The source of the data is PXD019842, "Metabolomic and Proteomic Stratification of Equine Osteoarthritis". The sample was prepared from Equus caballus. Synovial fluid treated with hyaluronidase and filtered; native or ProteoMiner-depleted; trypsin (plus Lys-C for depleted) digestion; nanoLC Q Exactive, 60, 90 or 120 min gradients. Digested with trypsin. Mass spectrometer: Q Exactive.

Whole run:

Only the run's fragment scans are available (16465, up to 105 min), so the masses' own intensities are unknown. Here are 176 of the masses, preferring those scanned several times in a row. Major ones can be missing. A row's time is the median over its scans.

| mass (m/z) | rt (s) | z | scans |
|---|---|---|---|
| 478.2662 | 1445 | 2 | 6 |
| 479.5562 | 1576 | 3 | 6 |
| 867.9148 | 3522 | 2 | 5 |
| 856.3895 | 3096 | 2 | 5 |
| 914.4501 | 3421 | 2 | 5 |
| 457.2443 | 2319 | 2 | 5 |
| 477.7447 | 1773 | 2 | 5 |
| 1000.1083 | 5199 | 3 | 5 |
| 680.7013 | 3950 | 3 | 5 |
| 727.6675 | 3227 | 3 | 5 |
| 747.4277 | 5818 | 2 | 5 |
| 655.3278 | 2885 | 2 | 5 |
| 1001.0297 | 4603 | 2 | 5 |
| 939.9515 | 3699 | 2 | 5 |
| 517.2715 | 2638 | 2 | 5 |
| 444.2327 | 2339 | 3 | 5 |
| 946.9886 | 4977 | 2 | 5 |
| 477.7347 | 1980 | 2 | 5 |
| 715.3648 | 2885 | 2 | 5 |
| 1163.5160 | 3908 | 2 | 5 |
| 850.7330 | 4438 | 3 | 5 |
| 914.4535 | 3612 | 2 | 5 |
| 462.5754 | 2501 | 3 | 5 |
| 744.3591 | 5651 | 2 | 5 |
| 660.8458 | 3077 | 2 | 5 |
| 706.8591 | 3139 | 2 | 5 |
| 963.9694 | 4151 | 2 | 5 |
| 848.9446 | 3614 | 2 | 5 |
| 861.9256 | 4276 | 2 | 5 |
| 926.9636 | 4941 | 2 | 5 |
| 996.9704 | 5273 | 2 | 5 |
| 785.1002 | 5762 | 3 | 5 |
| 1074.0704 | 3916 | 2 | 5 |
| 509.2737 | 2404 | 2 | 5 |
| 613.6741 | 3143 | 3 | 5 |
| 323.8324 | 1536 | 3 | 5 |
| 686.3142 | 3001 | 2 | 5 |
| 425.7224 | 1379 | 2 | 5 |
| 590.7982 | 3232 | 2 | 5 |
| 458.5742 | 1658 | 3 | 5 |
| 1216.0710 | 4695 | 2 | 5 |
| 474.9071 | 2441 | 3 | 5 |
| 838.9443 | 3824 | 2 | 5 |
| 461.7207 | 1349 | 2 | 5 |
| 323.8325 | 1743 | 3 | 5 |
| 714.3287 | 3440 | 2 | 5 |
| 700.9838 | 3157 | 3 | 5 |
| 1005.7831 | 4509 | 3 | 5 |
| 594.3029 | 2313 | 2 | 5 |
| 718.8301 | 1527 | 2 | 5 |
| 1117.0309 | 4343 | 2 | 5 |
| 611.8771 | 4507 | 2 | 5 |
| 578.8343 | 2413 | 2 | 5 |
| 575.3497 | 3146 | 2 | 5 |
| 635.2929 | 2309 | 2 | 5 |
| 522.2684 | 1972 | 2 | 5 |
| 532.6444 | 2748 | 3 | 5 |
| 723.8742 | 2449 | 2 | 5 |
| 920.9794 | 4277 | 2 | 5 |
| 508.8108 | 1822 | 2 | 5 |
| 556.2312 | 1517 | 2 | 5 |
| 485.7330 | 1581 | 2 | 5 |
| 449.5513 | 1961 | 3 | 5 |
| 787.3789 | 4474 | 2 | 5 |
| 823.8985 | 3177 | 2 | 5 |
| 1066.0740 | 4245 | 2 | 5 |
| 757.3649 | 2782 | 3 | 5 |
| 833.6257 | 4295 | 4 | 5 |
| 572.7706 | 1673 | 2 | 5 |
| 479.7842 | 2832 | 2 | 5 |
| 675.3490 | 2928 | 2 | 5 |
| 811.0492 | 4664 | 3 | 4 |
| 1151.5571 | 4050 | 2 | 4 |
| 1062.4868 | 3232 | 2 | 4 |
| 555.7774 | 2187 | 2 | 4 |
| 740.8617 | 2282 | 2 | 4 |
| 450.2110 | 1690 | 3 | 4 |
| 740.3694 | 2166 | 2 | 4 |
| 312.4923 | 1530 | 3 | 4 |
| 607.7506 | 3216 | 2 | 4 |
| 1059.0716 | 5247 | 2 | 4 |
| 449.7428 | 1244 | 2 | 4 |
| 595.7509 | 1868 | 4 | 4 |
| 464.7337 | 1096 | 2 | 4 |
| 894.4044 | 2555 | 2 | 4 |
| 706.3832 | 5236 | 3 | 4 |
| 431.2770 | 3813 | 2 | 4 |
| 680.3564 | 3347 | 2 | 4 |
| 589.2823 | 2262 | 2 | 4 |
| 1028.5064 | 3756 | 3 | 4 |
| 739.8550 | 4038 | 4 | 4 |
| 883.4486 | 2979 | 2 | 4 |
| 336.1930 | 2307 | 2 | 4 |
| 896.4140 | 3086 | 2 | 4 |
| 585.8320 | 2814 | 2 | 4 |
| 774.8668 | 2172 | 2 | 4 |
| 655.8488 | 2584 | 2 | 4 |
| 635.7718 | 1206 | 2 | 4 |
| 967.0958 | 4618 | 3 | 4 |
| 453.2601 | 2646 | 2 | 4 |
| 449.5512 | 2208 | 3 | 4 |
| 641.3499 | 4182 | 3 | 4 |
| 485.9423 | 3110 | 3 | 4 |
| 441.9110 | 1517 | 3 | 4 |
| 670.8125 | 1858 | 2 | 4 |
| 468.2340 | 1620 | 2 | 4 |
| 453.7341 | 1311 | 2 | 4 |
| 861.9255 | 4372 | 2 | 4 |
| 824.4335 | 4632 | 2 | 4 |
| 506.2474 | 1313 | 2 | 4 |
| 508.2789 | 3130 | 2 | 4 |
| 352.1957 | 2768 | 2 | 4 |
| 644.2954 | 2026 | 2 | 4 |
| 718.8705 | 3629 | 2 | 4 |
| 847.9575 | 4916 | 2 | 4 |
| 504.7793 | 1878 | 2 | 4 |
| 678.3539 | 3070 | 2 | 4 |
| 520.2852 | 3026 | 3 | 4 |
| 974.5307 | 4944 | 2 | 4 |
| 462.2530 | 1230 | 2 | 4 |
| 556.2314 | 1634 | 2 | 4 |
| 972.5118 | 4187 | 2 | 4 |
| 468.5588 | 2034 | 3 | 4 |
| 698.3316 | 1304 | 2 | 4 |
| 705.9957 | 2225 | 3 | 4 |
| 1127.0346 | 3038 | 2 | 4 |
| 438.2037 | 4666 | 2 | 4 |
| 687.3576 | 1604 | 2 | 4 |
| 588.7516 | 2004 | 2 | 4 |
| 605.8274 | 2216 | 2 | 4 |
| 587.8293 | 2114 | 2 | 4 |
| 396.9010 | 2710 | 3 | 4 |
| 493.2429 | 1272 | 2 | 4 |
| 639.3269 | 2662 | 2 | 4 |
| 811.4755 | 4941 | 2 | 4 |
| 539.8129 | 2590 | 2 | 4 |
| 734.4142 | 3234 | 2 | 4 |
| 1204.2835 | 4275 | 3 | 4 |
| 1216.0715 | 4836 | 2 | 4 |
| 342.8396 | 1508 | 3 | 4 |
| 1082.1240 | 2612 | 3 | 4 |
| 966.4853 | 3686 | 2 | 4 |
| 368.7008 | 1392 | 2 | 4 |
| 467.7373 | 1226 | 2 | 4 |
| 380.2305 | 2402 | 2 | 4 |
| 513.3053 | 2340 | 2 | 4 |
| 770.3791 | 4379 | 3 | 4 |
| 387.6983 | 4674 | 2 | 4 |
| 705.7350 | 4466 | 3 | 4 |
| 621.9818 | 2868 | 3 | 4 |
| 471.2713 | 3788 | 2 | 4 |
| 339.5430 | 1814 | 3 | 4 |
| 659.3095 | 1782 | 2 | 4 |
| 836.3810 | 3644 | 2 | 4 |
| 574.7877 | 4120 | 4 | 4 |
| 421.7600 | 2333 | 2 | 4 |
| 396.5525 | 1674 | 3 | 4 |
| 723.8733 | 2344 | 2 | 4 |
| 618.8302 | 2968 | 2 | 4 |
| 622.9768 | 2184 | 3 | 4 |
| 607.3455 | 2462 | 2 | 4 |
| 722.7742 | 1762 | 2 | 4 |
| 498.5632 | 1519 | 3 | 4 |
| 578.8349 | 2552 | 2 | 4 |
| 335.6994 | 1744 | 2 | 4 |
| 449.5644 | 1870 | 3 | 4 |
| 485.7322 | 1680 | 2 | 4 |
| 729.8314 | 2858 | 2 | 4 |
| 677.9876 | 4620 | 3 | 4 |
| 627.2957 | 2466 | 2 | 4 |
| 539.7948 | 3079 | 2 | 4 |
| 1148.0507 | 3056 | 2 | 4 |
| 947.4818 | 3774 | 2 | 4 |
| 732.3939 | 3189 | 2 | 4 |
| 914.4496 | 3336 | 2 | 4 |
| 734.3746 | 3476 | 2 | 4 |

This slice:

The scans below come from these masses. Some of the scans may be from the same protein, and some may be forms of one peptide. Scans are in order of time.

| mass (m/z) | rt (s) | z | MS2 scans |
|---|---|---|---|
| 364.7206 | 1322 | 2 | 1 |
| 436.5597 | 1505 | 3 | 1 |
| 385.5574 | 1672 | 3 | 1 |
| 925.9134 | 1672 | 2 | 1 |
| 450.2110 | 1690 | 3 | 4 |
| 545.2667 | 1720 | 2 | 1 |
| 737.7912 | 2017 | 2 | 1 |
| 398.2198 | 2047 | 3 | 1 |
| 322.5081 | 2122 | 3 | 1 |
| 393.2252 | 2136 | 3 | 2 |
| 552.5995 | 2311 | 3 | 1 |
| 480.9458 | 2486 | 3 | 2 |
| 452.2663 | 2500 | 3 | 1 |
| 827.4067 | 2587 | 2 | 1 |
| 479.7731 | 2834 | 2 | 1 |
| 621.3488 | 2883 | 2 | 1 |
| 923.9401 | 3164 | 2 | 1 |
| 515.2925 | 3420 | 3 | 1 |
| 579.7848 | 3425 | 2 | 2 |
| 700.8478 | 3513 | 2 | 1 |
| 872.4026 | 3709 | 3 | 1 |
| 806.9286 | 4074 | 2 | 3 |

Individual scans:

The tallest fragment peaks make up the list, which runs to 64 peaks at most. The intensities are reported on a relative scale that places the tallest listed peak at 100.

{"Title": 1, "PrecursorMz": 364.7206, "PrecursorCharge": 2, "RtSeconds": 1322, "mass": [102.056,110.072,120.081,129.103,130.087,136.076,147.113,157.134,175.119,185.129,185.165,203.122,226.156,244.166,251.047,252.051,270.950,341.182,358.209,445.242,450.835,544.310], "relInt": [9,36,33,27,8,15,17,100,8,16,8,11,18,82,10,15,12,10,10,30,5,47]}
Top hit: ALVSNPK
Probability correct: 99%
Fragment matches: y1 at 147.113, y2 at 244.166, y3 at 358.209, y4 at 445.242, y5 at 544.310, b2 at 185.129, y1-H2O at 129.103, y1-NH3 at 130.087, y2-H2O at 226.156, y3-NH3 at 341.182, a2 at 157.134

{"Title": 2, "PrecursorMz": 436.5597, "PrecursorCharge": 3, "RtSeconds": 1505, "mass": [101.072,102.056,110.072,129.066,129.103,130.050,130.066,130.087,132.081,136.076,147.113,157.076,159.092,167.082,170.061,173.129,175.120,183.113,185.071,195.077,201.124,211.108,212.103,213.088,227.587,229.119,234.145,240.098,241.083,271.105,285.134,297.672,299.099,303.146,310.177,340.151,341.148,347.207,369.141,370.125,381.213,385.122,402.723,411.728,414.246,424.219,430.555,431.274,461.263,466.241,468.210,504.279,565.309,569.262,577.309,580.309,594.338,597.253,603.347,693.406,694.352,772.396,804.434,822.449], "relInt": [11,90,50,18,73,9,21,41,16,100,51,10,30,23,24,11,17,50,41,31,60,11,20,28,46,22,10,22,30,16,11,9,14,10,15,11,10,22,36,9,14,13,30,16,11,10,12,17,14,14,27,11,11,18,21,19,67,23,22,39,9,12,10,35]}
Top hit: QEEVEVYRQK
Probability correct: 99%
Fragment matches: y1 at 147.113, y3 at 431.274, y4 at 594.338, y4 2+ at 297.672, y5 at 693.406, y5 2+ at 347.207, y6 at 822.449, y6 2+ at 411.728, y7 2+ at 461.263, y1-H2O at 129.103, y1-NH3 at 130.087, y3-NH3 at 414.246, y4-NH3 at 577.309, y6-H2O at 804.434, y6-H2O 2+ at 402.723, b2-H2O at 240.098, b2-NH3 at 241.083, b3-H2O at 369.141, b3-NH3 at 370.125, b4-H2O at 468.210, b5-H2O at 597.253, a1 at 101.072, parent-H2O 3+ at 430.555, internal EV-CO at 201.124, internal EV-H2O at 211.108, internal EV at 229.119, imm. E at 102.056, imm. Y at 136.076

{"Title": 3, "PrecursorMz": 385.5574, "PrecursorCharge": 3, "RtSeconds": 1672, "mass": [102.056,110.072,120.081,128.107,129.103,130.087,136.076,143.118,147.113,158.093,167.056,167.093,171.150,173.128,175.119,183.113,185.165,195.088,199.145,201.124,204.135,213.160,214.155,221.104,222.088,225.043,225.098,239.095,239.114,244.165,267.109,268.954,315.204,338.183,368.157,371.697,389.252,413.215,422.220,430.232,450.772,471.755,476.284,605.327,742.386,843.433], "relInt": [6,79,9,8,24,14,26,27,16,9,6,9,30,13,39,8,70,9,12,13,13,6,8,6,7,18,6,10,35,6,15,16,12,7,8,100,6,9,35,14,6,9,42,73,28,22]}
Top hit: LVVTHESTIR
Probability correct: 99%
Fragment matches: y1 at 175.119, y3 at 389.252, y4 at 476.284, y5 at 605.327, y6 at 742.386, y6 2+ at 371.697, y7 at 843.433, y7 2+ at 422.220, y8 2+ at 471.755, b2 at 213.160, y1-NH3 at 158.093, y7-H2O 2+ at 413.215, a2 at 185.165, internal VV-CO at 171.150, internal VT-CO at 173.128, internal VT-H2O at 183.113, internal VV at 199.145, internal VT at 201.124, internal TH-H2O at 221.104, internal TH at 239.114, internal HE at 267.109, internal VTH at 338.183, internal THE at 368.157, imm. E at 102.056, imm. H at 110.072

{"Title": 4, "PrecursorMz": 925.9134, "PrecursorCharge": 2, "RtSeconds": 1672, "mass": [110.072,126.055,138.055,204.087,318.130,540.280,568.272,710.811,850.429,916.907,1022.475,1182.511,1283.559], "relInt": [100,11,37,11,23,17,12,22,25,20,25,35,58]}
Top hit: TTDLHTC(cam)GDSVETASTR
Probability correct: 90%
Fragment matches: y8 at 850.429, y10 at 1022.475, y11 at 1182.511, y12 at 1283.559, y13 2+ at 710.811, b3 at 318.130, b5 at 568.272, a5 at 540.280, parent-H2O 2+ at 916.907, imm. H at 110.072

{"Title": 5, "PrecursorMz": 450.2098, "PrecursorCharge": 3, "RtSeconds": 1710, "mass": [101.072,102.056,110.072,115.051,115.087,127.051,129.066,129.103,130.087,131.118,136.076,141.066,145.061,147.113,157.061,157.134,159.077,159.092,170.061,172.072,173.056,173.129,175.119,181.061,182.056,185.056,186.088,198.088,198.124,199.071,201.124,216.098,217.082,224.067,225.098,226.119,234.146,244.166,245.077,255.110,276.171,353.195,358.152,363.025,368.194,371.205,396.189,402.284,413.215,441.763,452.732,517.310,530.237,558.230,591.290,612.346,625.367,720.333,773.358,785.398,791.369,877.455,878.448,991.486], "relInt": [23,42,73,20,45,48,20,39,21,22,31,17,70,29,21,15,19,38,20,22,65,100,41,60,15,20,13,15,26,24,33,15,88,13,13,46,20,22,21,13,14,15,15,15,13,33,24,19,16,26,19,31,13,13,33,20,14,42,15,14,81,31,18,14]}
Top hit: DGGGASLAEYH(cam)SK
Probability correct: 40%
Close rivals: DGGGASLAE(cam)YHSK 25%
Positional isomers that this scan does not fully resolve.
Fragment matches (best match): y1 at 147.113, y2 at 234.146, y4 at 591.290, y5 at 720.333, y6 at 791.369, y6 2+ at 396.189, y7 2+ at 452.732, y8 at 991.486, b2 at 173.056, y1-H2O at 129.103, y1-NH3 at 130.087, y6-H2O at 773.358, a2 at 145.061, internal GGG at 172.072, internal GGA at 186.088, internal GAS-H2O at 198.088, internal GAS at 216.098, internal AEYH(cam) at 558.230, imm. E at 102.056, imm. H at 110.072, imm. Y at 136.076

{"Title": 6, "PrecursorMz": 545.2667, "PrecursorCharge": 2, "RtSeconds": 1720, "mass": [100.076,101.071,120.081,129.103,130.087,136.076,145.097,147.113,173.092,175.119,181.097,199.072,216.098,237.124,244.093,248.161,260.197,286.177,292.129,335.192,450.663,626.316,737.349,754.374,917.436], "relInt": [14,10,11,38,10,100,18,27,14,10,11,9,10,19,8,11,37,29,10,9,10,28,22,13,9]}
Top hit: ATYQGSFSTK
Probability correct: 99%
Fragment matches: y1 at 147.113, y2 at 248.161, y3 at 335.192, y6 at 626.316, y7 at 754.374, y8 at 917.436, b2 at 173.092, y1-H2O at 129.103, y1-NH3 at 130.087, y7-NH3 at 737.349, a2 at 145.097, internal YQ at 292.129, imm. Q at 101.071, imm. F at 120.081, imm. Y at 136.076

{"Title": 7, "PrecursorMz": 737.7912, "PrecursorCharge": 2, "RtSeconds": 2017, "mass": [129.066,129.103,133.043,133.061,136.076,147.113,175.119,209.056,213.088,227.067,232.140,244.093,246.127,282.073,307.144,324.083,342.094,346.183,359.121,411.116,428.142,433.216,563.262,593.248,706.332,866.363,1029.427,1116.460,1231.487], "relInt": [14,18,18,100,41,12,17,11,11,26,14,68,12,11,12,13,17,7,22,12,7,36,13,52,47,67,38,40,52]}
Top hit: DQDSYC(cam)LC(cam)SNGR
Probability correct: 99%
Fragment matches: y1 at 175.119, y2 at 232.140, y3 at 346.183, y4 at 433.216, y5 at 593.248, y6 at 706.332, y7 at 866.363, y8 at 1029.427, y9 at 1116.460, y10 at 1231.487, b2 at 244.093, b3 at 359.121, b2-NH3 at 227.067, b3-NH3 at 342.094, b4-H2O at 428.142, imm. C(cam) at 133.043, imm. Y at 136.076

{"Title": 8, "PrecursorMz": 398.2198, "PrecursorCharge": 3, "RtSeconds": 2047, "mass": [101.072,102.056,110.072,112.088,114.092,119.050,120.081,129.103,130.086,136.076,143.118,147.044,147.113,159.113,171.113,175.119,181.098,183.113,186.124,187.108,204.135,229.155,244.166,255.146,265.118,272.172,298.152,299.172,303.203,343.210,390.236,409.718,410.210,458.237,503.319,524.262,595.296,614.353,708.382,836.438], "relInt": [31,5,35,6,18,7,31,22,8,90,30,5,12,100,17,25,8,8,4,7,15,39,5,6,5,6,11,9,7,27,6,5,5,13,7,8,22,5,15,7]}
Top hit: SVGLQLHDAPR
Probability correct: 99%
Fragment matches: y1 at 175.119, y2 at 272.172, y3 at 343.210, y4 at 458.237, y5 at 595.296, y5 2+ at 298.152, y6 at 708.382, y7 at 836.438, b2 at 187.108, y2-NH3 at 255.146, y7-H2O 2+ at 409.718, y7-NH3 2+ at 410.210, a2 at 159.113, internal GL-CO at 143.118, internal GL at 171.113, internal GLQ at 299.172, imm. Q at 101.072, imm. H at 110.072, imm. R-NH3 at 112.088

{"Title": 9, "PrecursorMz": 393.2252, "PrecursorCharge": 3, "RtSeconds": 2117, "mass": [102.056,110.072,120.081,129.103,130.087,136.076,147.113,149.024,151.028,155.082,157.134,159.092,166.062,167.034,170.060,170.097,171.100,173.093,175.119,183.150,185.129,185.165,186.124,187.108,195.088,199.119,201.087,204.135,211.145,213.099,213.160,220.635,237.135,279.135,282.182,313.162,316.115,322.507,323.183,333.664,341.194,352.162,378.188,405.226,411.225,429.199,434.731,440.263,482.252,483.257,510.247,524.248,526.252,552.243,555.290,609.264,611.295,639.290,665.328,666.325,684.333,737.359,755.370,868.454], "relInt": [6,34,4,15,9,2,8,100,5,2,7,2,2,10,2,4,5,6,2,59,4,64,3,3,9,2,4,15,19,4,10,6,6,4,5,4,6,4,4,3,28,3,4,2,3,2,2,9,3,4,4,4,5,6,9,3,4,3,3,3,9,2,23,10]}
Top hit: LVPLAEDVHGK
Probability correct: 99%
Fragment matches: y1 at 147.113, y2 at 204.135, y3 at 341.194, y3 2+ at 171.100, y4 at 440.263, y4 2+ at 220.635, y5 at 555.290, y6 at 684.333, y7 at 755.370, y7 2+ at 378.188, y8 at 868.454, y8 2+ at 434.731, y9 2+ at 483.257, y9 3+ at 322.507, b2 at 213.160, y1-H2O at 129.103, y1-NH3 at 130.087, y2-H2O at 186.124, y2-NH3 at 187.108, y3-H2O at 323.183, y6-H2O at 666.325, y6-H2O 2+ at 333.664, y7-H2O at 737.359, a2 at 185.165, internal LA-CO at 157.134, internal AE-CO at 173.093, internal PL-CO at 183.150, internal LA at 185.129, internal HG at 195.088, internal AE at 201.087, internal PL at 211.145, internal VH at 237.135, internal PLA at 282.182, internal AED at 316.115, internal DVH at 352.162, internal PLAE at 411.225, internal LAED at 429.199, internal PLAED at 526.252, imm. E at 102.056, imm. H at 110.072

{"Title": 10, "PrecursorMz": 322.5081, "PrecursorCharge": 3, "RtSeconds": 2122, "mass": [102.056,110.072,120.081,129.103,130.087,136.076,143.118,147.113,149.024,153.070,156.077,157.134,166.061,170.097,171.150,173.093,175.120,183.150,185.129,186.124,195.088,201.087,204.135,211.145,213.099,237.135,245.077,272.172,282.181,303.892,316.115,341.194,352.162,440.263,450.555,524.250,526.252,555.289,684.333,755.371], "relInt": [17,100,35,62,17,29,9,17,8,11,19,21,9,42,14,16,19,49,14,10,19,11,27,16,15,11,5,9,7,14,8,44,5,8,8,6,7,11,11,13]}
Against scan 9, this peptide measures about 212.15 Da lighter. Shared peaks include scan 9's y1, y2, y3, y4, y5, y6 and y7.
Top hit: PLAEDVHGK
Probability correct: 99%
Fragment matches: y1 at 147.113, y2 at 204.135, y3 at 341.194, y4 at 440.263, y5 at 555.289, y6 at 684.333, y7 at 755.371, b2 at 211.145, b3 at 282.181, b5 at 526.252, y1-H2O at 129.103, y1-NH3 at 130.087, y2-H2O at 186.124, a2 at 183.150, internal LA-CO at 157.134, internal AE-CO at 173.093, internal LA at 185.129, internal HG at 195.088, internal AE at 201.087, internal VH at 237.135, internal ED at 245.077, internal AED at 316.115, internal DVH at 352.162, imm. E at 102.056, imm. H at 110.072

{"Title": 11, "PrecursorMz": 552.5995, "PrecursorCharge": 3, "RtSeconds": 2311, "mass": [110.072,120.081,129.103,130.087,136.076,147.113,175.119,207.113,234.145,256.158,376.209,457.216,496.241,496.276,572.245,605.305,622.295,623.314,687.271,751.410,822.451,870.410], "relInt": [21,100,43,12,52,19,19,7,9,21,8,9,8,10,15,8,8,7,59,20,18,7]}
Top hit: (cam)-RENDDFASFRVDK
Probability correct: 70%
Fragment matches: y1 at 147.113, y6 at 751.410, y6 2+ at 376.209, y7 at 822.451, b3 at 457.216, b4 at 572.245, b5 at 687.271, y1-H2O at 129.103, y1-NH3 at 130.087, imm. F at 120.081

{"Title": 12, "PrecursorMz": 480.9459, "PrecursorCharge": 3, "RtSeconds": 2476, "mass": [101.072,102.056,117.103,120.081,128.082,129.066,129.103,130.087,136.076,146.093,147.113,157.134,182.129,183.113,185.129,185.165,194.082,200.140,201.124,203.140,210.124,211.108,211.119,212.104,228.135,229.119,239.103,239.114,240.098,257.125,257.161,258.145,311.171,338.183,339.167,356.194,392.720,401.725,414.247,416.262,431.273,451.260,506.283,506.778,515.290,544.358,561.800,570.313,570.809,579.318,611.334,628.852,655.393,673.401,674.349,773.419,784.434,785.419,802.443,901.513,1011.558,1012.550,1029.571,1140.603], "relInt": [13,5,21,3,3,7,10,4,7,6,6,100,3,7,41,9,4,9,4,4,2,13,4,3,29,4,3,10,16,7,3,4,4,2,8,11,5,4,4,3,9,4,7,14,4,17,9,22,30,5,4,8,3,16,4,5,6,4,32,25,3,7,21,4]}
Top hit: ALVQQVEELRQK
Probability correct: 99%
Fragment matches: y1 at 147.113, y3 at 431.273, y4 at 544.358, y5 at 673.401, y6 at 802.443, y6 2+ at 401.725, y7 at 901.513, y7 2+ at 451.260, y8 at 1029.571, y8 2+ at 515.290, y9 2+ at 579.318, y10 2+ at 628.852, b2 at 185.129, y1-H2O at 129.103, y1-NH3 at 130.087, y2-H2O at 257.161, y2-NH3 at 258.145, y3-NH3 at 414.247, y5-H2O at 655.393, y6-H2O at 784.434, y6-NH3 at 785.419, y6-H2O 2+ at 392.720, y8-H2O at 1011.558, y8-NH3 at 1012.550, y8-H2O 2+ at 506.283, y8-NH3 2+ at 506.778, y9-NH3 at 1140.603, y9-H2O 2+ at 570.313, y9-NH3 2+ at 570.809, a2 at 157.134, internal VQ-CO at 200.140, internal VE-CO at 201.124, internal VE-H2O at 211.108, internal VQ at 228.135, internal VE at 229.119, internal QQ at 257.125, internal VQQ at 356.194, imm. Q at 101.072, imm. E at 102.056

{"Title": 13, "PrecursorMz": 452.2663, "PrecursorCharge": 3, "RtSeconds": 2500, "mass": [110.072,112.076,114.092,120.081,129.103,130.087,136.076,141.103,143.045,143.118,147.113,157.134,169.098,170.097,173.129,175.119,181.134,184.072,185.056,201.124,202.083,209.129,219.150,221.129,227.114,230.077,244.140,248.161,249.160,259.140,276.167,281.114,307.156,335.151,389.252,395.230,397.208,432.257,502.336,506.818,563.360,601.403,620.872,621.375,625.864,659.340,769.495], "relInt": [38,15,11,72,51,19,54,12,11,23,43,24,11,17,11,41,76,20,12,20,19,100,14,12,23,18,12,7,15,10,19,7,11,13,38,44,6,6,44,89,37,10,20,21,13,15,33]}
Top hit: NDISRPAVLLTR
Probability correct: 99%
Fragment matches: y1 at 175.119, y2 at 276.167, y3 at 389.252, y4 at 502.336, y5 at 601.403, y7 at 769.495, y9 2+ at 506.818, y10 2+ at 563.360, y11 2+ at 620.872, b2 at 230.077, y2-NH3 at 259.140, a2 at 202.083, y11 2+ M+1 at 621.375

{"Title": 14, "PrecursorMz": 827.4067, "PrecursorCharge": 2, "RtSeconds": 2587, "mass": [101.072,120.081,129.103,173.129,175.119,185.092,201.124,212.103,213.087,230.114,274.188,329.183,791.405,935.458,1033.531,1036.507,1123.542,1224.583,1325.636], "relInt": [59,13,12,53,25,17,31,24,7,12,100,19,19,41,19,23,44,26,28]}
Top hit: SLQTTSTGSGPFTDVR
Probability correct: 90%
Fragment matches: y1 at 175.119, y2 at 274.188, y7 at 791.405, y9 at 935.458, y10 at 1036.507, y11 at 1123.542, y12 at 1224.583, y13 at 1325.636, b2 at 201.124, b3 at 329.183, a2 at 173.129, internal QT-H2O at 212.103, internal QT at 230.114, imm. Q at 101.072, imm. F at 120.081

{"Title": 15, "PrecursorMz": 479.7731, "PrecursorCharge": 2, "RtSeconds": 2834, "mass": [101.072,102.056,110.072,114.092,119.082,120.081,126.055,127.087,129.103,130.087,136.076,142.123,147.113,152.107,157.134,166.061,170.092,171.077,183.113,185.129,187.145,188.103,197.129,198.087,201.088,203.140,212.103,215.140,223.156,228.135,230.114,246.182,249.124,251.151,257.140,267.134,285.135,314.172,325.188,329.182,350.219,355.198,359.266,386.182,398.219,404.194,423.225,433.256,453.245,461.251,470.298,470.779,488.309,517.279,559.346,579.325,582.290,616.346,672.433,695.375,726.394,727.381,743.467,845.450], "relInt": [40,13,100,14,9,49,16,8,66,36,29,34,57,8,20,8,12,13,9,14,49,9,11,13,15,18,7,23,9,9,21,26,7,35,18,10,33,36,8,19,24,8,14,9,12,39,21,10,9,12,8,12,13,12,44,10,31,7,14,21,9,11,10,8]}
Top hit: ITQVLHFT
Probability correct: 99%
Fragment matches: y2 at 267.134, y3 at 404.194, y4 at 517.279, y5 at 616.346, y7 at 845.450, b2 at 215.140, y1-H2O at 102.056, y2-H2O at 249.124, y3-H2O at 386.182, y6-H2O at 726.394, y6-NH3 at 727.381, b2-H2O at 197.129, b3-H2O at 325.188, a2 at 187.145, internal TQV at 329.182, internal VLH at 350.219, internal LHF at 398.219, imm. Q at 101.072, imm. H at 110.072, imm. F at 120.081

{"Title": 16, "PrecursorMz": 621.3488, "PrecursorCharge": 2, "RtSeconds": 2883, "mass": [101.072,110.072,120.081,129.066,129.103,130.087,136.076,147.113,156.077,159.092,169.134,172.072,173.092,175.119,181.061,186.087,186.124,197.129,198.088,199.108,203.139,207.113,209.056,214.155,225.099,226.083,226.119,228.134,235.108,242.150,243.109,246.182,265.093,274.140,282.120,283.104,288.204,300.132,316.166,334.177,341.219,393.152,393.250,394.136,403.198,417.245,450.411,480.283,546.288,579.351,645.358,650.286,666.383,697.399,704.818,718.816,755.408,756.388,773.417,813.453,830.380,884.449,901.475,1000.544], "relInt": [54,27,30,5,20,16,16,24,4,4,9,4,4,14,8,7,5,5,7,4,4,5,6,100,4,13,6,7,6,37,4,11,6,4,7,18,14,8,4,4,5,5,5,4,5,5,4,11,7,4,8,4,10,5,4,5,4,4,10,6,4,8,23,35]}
Top hit: (cam)-ALVQQVEELR
Probability correct: 80%
Fragment matches: y1 at 175.119, y2 at 288.204, y3 at 417.245, y4 at 546.288, y5 at 645.358, y6 at 773.417, y7 at 901.475, y8 at 1000.544, b1 at 129.066, b2 at 242.150, b3 at 341.219, y6-H2O at 755.408, y6-NH3 at 756.388, y7-NH3 at 884.449, a1 at 101.072, a2 at 214.155, internal VQ at 228.134

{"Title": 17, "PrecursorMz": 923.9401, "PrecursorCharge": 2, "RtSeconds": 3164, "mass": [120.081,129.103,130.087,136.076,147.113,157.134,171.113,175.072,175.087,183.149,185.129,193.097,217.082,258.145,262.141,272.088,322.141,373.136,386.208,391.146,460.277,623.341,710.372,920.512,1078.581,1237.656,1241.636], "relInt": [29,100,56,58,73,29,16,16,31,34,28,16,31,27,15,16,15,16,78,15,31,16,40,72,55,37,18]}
Top hit: SSDTTNYGTPISYALEK
Probability correct: 99%
Fragment matches: y1 at 147.113, y4 at 460.277, y5 at 623.341, y6 at 710.372, y8 at 920.512, y10 at 1078.581, y11 at 1241.636, b2 at 175.072, b4 at 391.146, y1-H2O at 129.103, y1-NH3 at 130.087, y2-H2O at 258.145, b3-H2O at 272.088, b4-H2O at 373.136, internal AL-CO at 157.134, internal AL at 185.129, internal DT at 217.082, internal YGT at 322.141, imm. Y at 136.076

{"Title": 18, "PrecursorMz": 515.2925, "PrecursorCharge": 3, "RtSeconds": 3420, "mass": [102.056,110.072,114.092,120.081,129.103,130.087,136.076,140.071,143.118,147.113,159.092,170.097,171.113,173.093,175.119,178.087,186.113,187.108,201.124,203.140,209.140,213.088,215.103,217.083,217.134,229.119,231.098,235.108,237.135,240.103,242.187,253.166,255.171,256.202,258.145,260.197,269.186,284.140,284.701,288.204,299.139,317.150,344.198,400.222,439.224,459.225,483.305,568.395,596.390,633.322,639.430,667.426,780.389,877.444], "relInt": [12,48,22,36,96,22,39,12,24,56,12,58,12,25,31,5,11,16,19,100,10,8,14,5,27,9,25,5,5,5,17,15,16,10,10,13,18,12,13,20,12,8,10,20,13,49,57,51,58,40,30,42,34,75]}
Top hit: LRVNLAPFSEELR
Probability correct: 99%
Fragment matches: y1 at 175.119, y2 at 288.204, y5 at 633.322, y6 at 780.389, y7 at 877.444, y7 2+ at 439.224, b4 at 483.305, b5 at 596.390, b6 at 667.426, y3-NH3 at 400.222, b2-NH3 at 253.166, a5 at 568.395, a6 at 639.430, imm. E at 102.056, imm. F at 120.081

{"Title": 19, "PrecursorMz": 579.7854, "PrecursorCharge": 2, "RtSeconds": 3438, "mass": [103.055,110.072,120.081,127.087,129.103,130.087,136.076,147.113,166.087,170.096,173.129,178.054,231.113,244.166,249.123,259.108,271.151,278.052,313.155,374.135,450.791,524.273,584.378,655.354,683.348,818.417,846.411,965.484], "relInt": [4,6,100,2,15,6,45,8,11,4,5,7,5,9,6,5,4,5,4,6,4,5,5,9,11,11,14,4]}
Top hit: no peptide assigned

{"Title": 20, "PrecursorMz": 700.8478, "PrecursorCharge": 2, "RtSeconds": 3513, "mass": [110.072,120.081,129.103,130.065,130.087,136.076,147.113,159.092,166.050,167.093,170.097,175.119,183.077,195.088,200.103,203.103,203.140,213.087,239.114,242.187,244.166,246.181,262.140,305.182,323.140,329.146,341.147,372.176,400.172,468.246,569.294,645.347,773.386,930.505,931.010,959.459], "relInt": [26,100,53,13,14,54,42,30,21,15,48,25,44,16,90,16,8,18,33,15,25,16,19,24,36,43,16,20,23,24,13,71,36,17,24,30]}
Top hit: AQELWGFTYGTK
Probability correct: 99%
Fragment matches: y1 at 147.113, y3 at 305.182, y4 at 468.246, y5 at 569.294, y7 at 773.386, y8 at 959.459, b2 at 200.103, b3 at 329.146, y1-H2O at 129.103, y1-NH3 at 130.087, b2-NH3 at 183.077, imm. F at 120.081, imm. Y at 136.076, imm. W at 159.092

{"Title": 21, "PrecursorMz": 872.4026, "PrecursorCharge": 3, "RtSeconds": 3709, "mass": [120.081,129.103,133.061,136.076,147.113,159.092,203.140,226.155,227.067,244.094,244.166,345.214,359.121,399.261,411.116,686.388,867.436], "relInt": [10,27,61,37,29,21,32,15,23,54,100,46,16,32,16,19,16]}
Top hit: DQDSYC(cam)LC(cam)SN(deam)GRQTVSWLVTPK
Probability correct: 90%
Fragment matches: y1 at 147.113, y2 at 244.166, y3 at 345.214, y12 2+ at 686.388, y15 2+ at 867.436, b2 at 244.094, b3 at 359.121, y1-H2O at 129.103, y2-H2O at 226.155, b2-NH3 at 227.067, imm. Y at 136.076, imm. W at 159.092

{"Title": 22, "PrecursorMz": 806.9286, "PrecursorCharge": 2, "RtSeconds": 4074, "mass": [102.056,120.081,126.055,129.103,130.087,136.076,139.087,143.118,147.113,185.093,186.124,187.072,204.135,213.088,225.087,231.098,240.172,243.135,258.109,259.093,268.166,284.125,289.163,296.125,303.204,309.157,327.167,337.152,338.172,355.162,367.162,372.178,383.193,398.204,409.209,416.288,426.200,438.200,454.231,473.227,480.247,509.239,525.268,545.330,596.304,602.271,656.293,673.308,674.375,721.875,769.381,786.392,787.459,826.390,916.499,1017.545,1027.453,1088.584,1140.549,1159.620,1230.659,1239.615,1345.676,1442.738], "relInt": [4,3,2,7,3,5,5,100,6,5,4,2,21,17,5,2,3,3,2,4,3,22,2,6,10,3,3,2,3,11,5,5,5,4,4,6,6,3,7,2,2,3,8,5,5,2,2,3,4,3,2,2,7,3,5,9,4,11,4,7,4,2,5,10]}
Top hit: (cam)-LPDAAATELEELVGK
Probability correct: 90%
Fragment matches: y1 at 147.113, y2 at 204.135, y3 at 303.204, y4 at 416.288, y5 at 545.330, y6 at 674.375, y7 at 787.459, y8 at 916.499, y9 at 1017.545, y10 at 1088.584, y11 at 1159.620, y12 at 1230.659, y13 at 1345.676, y14 at 1442.738, y14 2+ at 721.875, b2 at 268.166, b3 at 383.193, b4 at 454.231, b5 at 525.268, b6 at 596.304, b8 at 826.390, y1-H2O at 129.103, y1-NH3 at 130.087, y2-H2O at 186.124, a1 at 143.118, a2 at 240.172, internal PD-CO at 185.093, internal DA at 187.072, internal PD at 213.088, internal TE at 231.098, internal EL at 243.135, internal DAA at 258.109, internal EE at 259.093, internal PDA at 284.125, internal PDAA at 355.162, internal ELE at 372.178, internal PDAAA at 426.200, internal TELE at 473.227, imm. E at 102.056

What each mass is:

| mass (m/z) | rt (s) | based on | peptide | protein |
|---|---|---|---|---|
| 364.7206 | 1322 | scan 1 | ALVSNPK | TTR |
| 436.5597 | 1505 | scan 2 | QEEVEVYRQK | APOA1 |
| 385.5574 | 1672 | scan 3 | LVVTHESTIR | FGG |
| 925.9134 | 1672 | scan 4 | TTDLHTC(cam)GDSVETASTR | VNN1 |
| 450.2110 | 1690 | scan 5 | DGGGASLAEYH(cam)SK (only a guess) | APOA1, if the peptide is right |
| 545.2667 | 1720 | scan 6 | ATYQGSFSTK | COL6A3 |
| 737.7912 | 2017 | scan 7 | DQDSYC(cam)LC(cam)SNGR | A2M |
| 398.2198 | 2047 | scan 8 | SVGLQLHDAPR | C4a anaphylatoxin (A0A9L0R7H5) |
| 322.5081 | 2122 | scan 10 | PLAEDVHGK | APOA4 |
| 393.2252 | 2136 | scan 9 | LVPLAEDVHGK | APOA4 |
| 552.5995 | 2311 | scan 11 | (cam)-RENDDFASFRVDK (uncertain) | hrg, if the peptide is right |
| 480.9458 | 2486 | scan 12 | ALVQQVEELRQK | APOA4 |
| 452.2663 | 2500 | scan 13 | NDISRPAVLLTR | SNED1 |
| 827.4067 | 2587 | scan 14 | SLQTTSTGSGPFTDVR | FN1 |
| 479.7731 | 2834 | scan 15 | ITQVLHFT | C4a anaphylatoxin (A0A9L0R7H5) |
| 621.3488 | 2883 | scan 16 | (cam)-ALVQQVEELR (uncertain) | APOA4, if the peptide is right |
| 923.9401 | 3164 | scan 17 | SSDTTNYGTPISYALEK | SVEP1 |
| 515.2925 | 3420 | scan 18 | LRVNLAPFSEELR | APOA1 |
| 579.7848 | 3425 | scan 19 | no label | - |
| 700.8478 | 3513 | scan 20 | AQELWGFTYGTK | TCN2 |
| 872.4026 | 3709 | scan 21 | DQDSYC(cam)LC(cam)SN(deam)GRQTVSWLVTPK | A2M |
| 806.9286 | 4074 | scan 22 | (cam)-LPDAAATELEELVGK | Vitamin D-binding protein (F6T0P6) |

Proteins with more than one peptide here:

- Scans 2 and 18: 2 peptides of Apolipoprotein A-I (APOA1, A0A9L0RR06). These scans cover residues 132-141 and 167-179 of its 251 residues. Scan 5 may belong here too.
- Scans 7 and 21: 2 peptides of Alpha-2-macroglobulin (A2M, F6QAD8). These scans cover residues 837-858 of its 1467 residues.
- Scans 8 and 15: 2 peptides of C4a anaphylatoxin (LOC100059239, A0A9L0R7H5). These scans cover residues 38-48 and 1647-1654 of its 1744 residues.
- Scans 9, 10 and 12: 3 peptides of Apolipoprotein A-IV (APOA4, A0A5F5PEE6). These scans cover residues 267-277 and 317-328 of its 381 residues. Scan 16 may belong here too.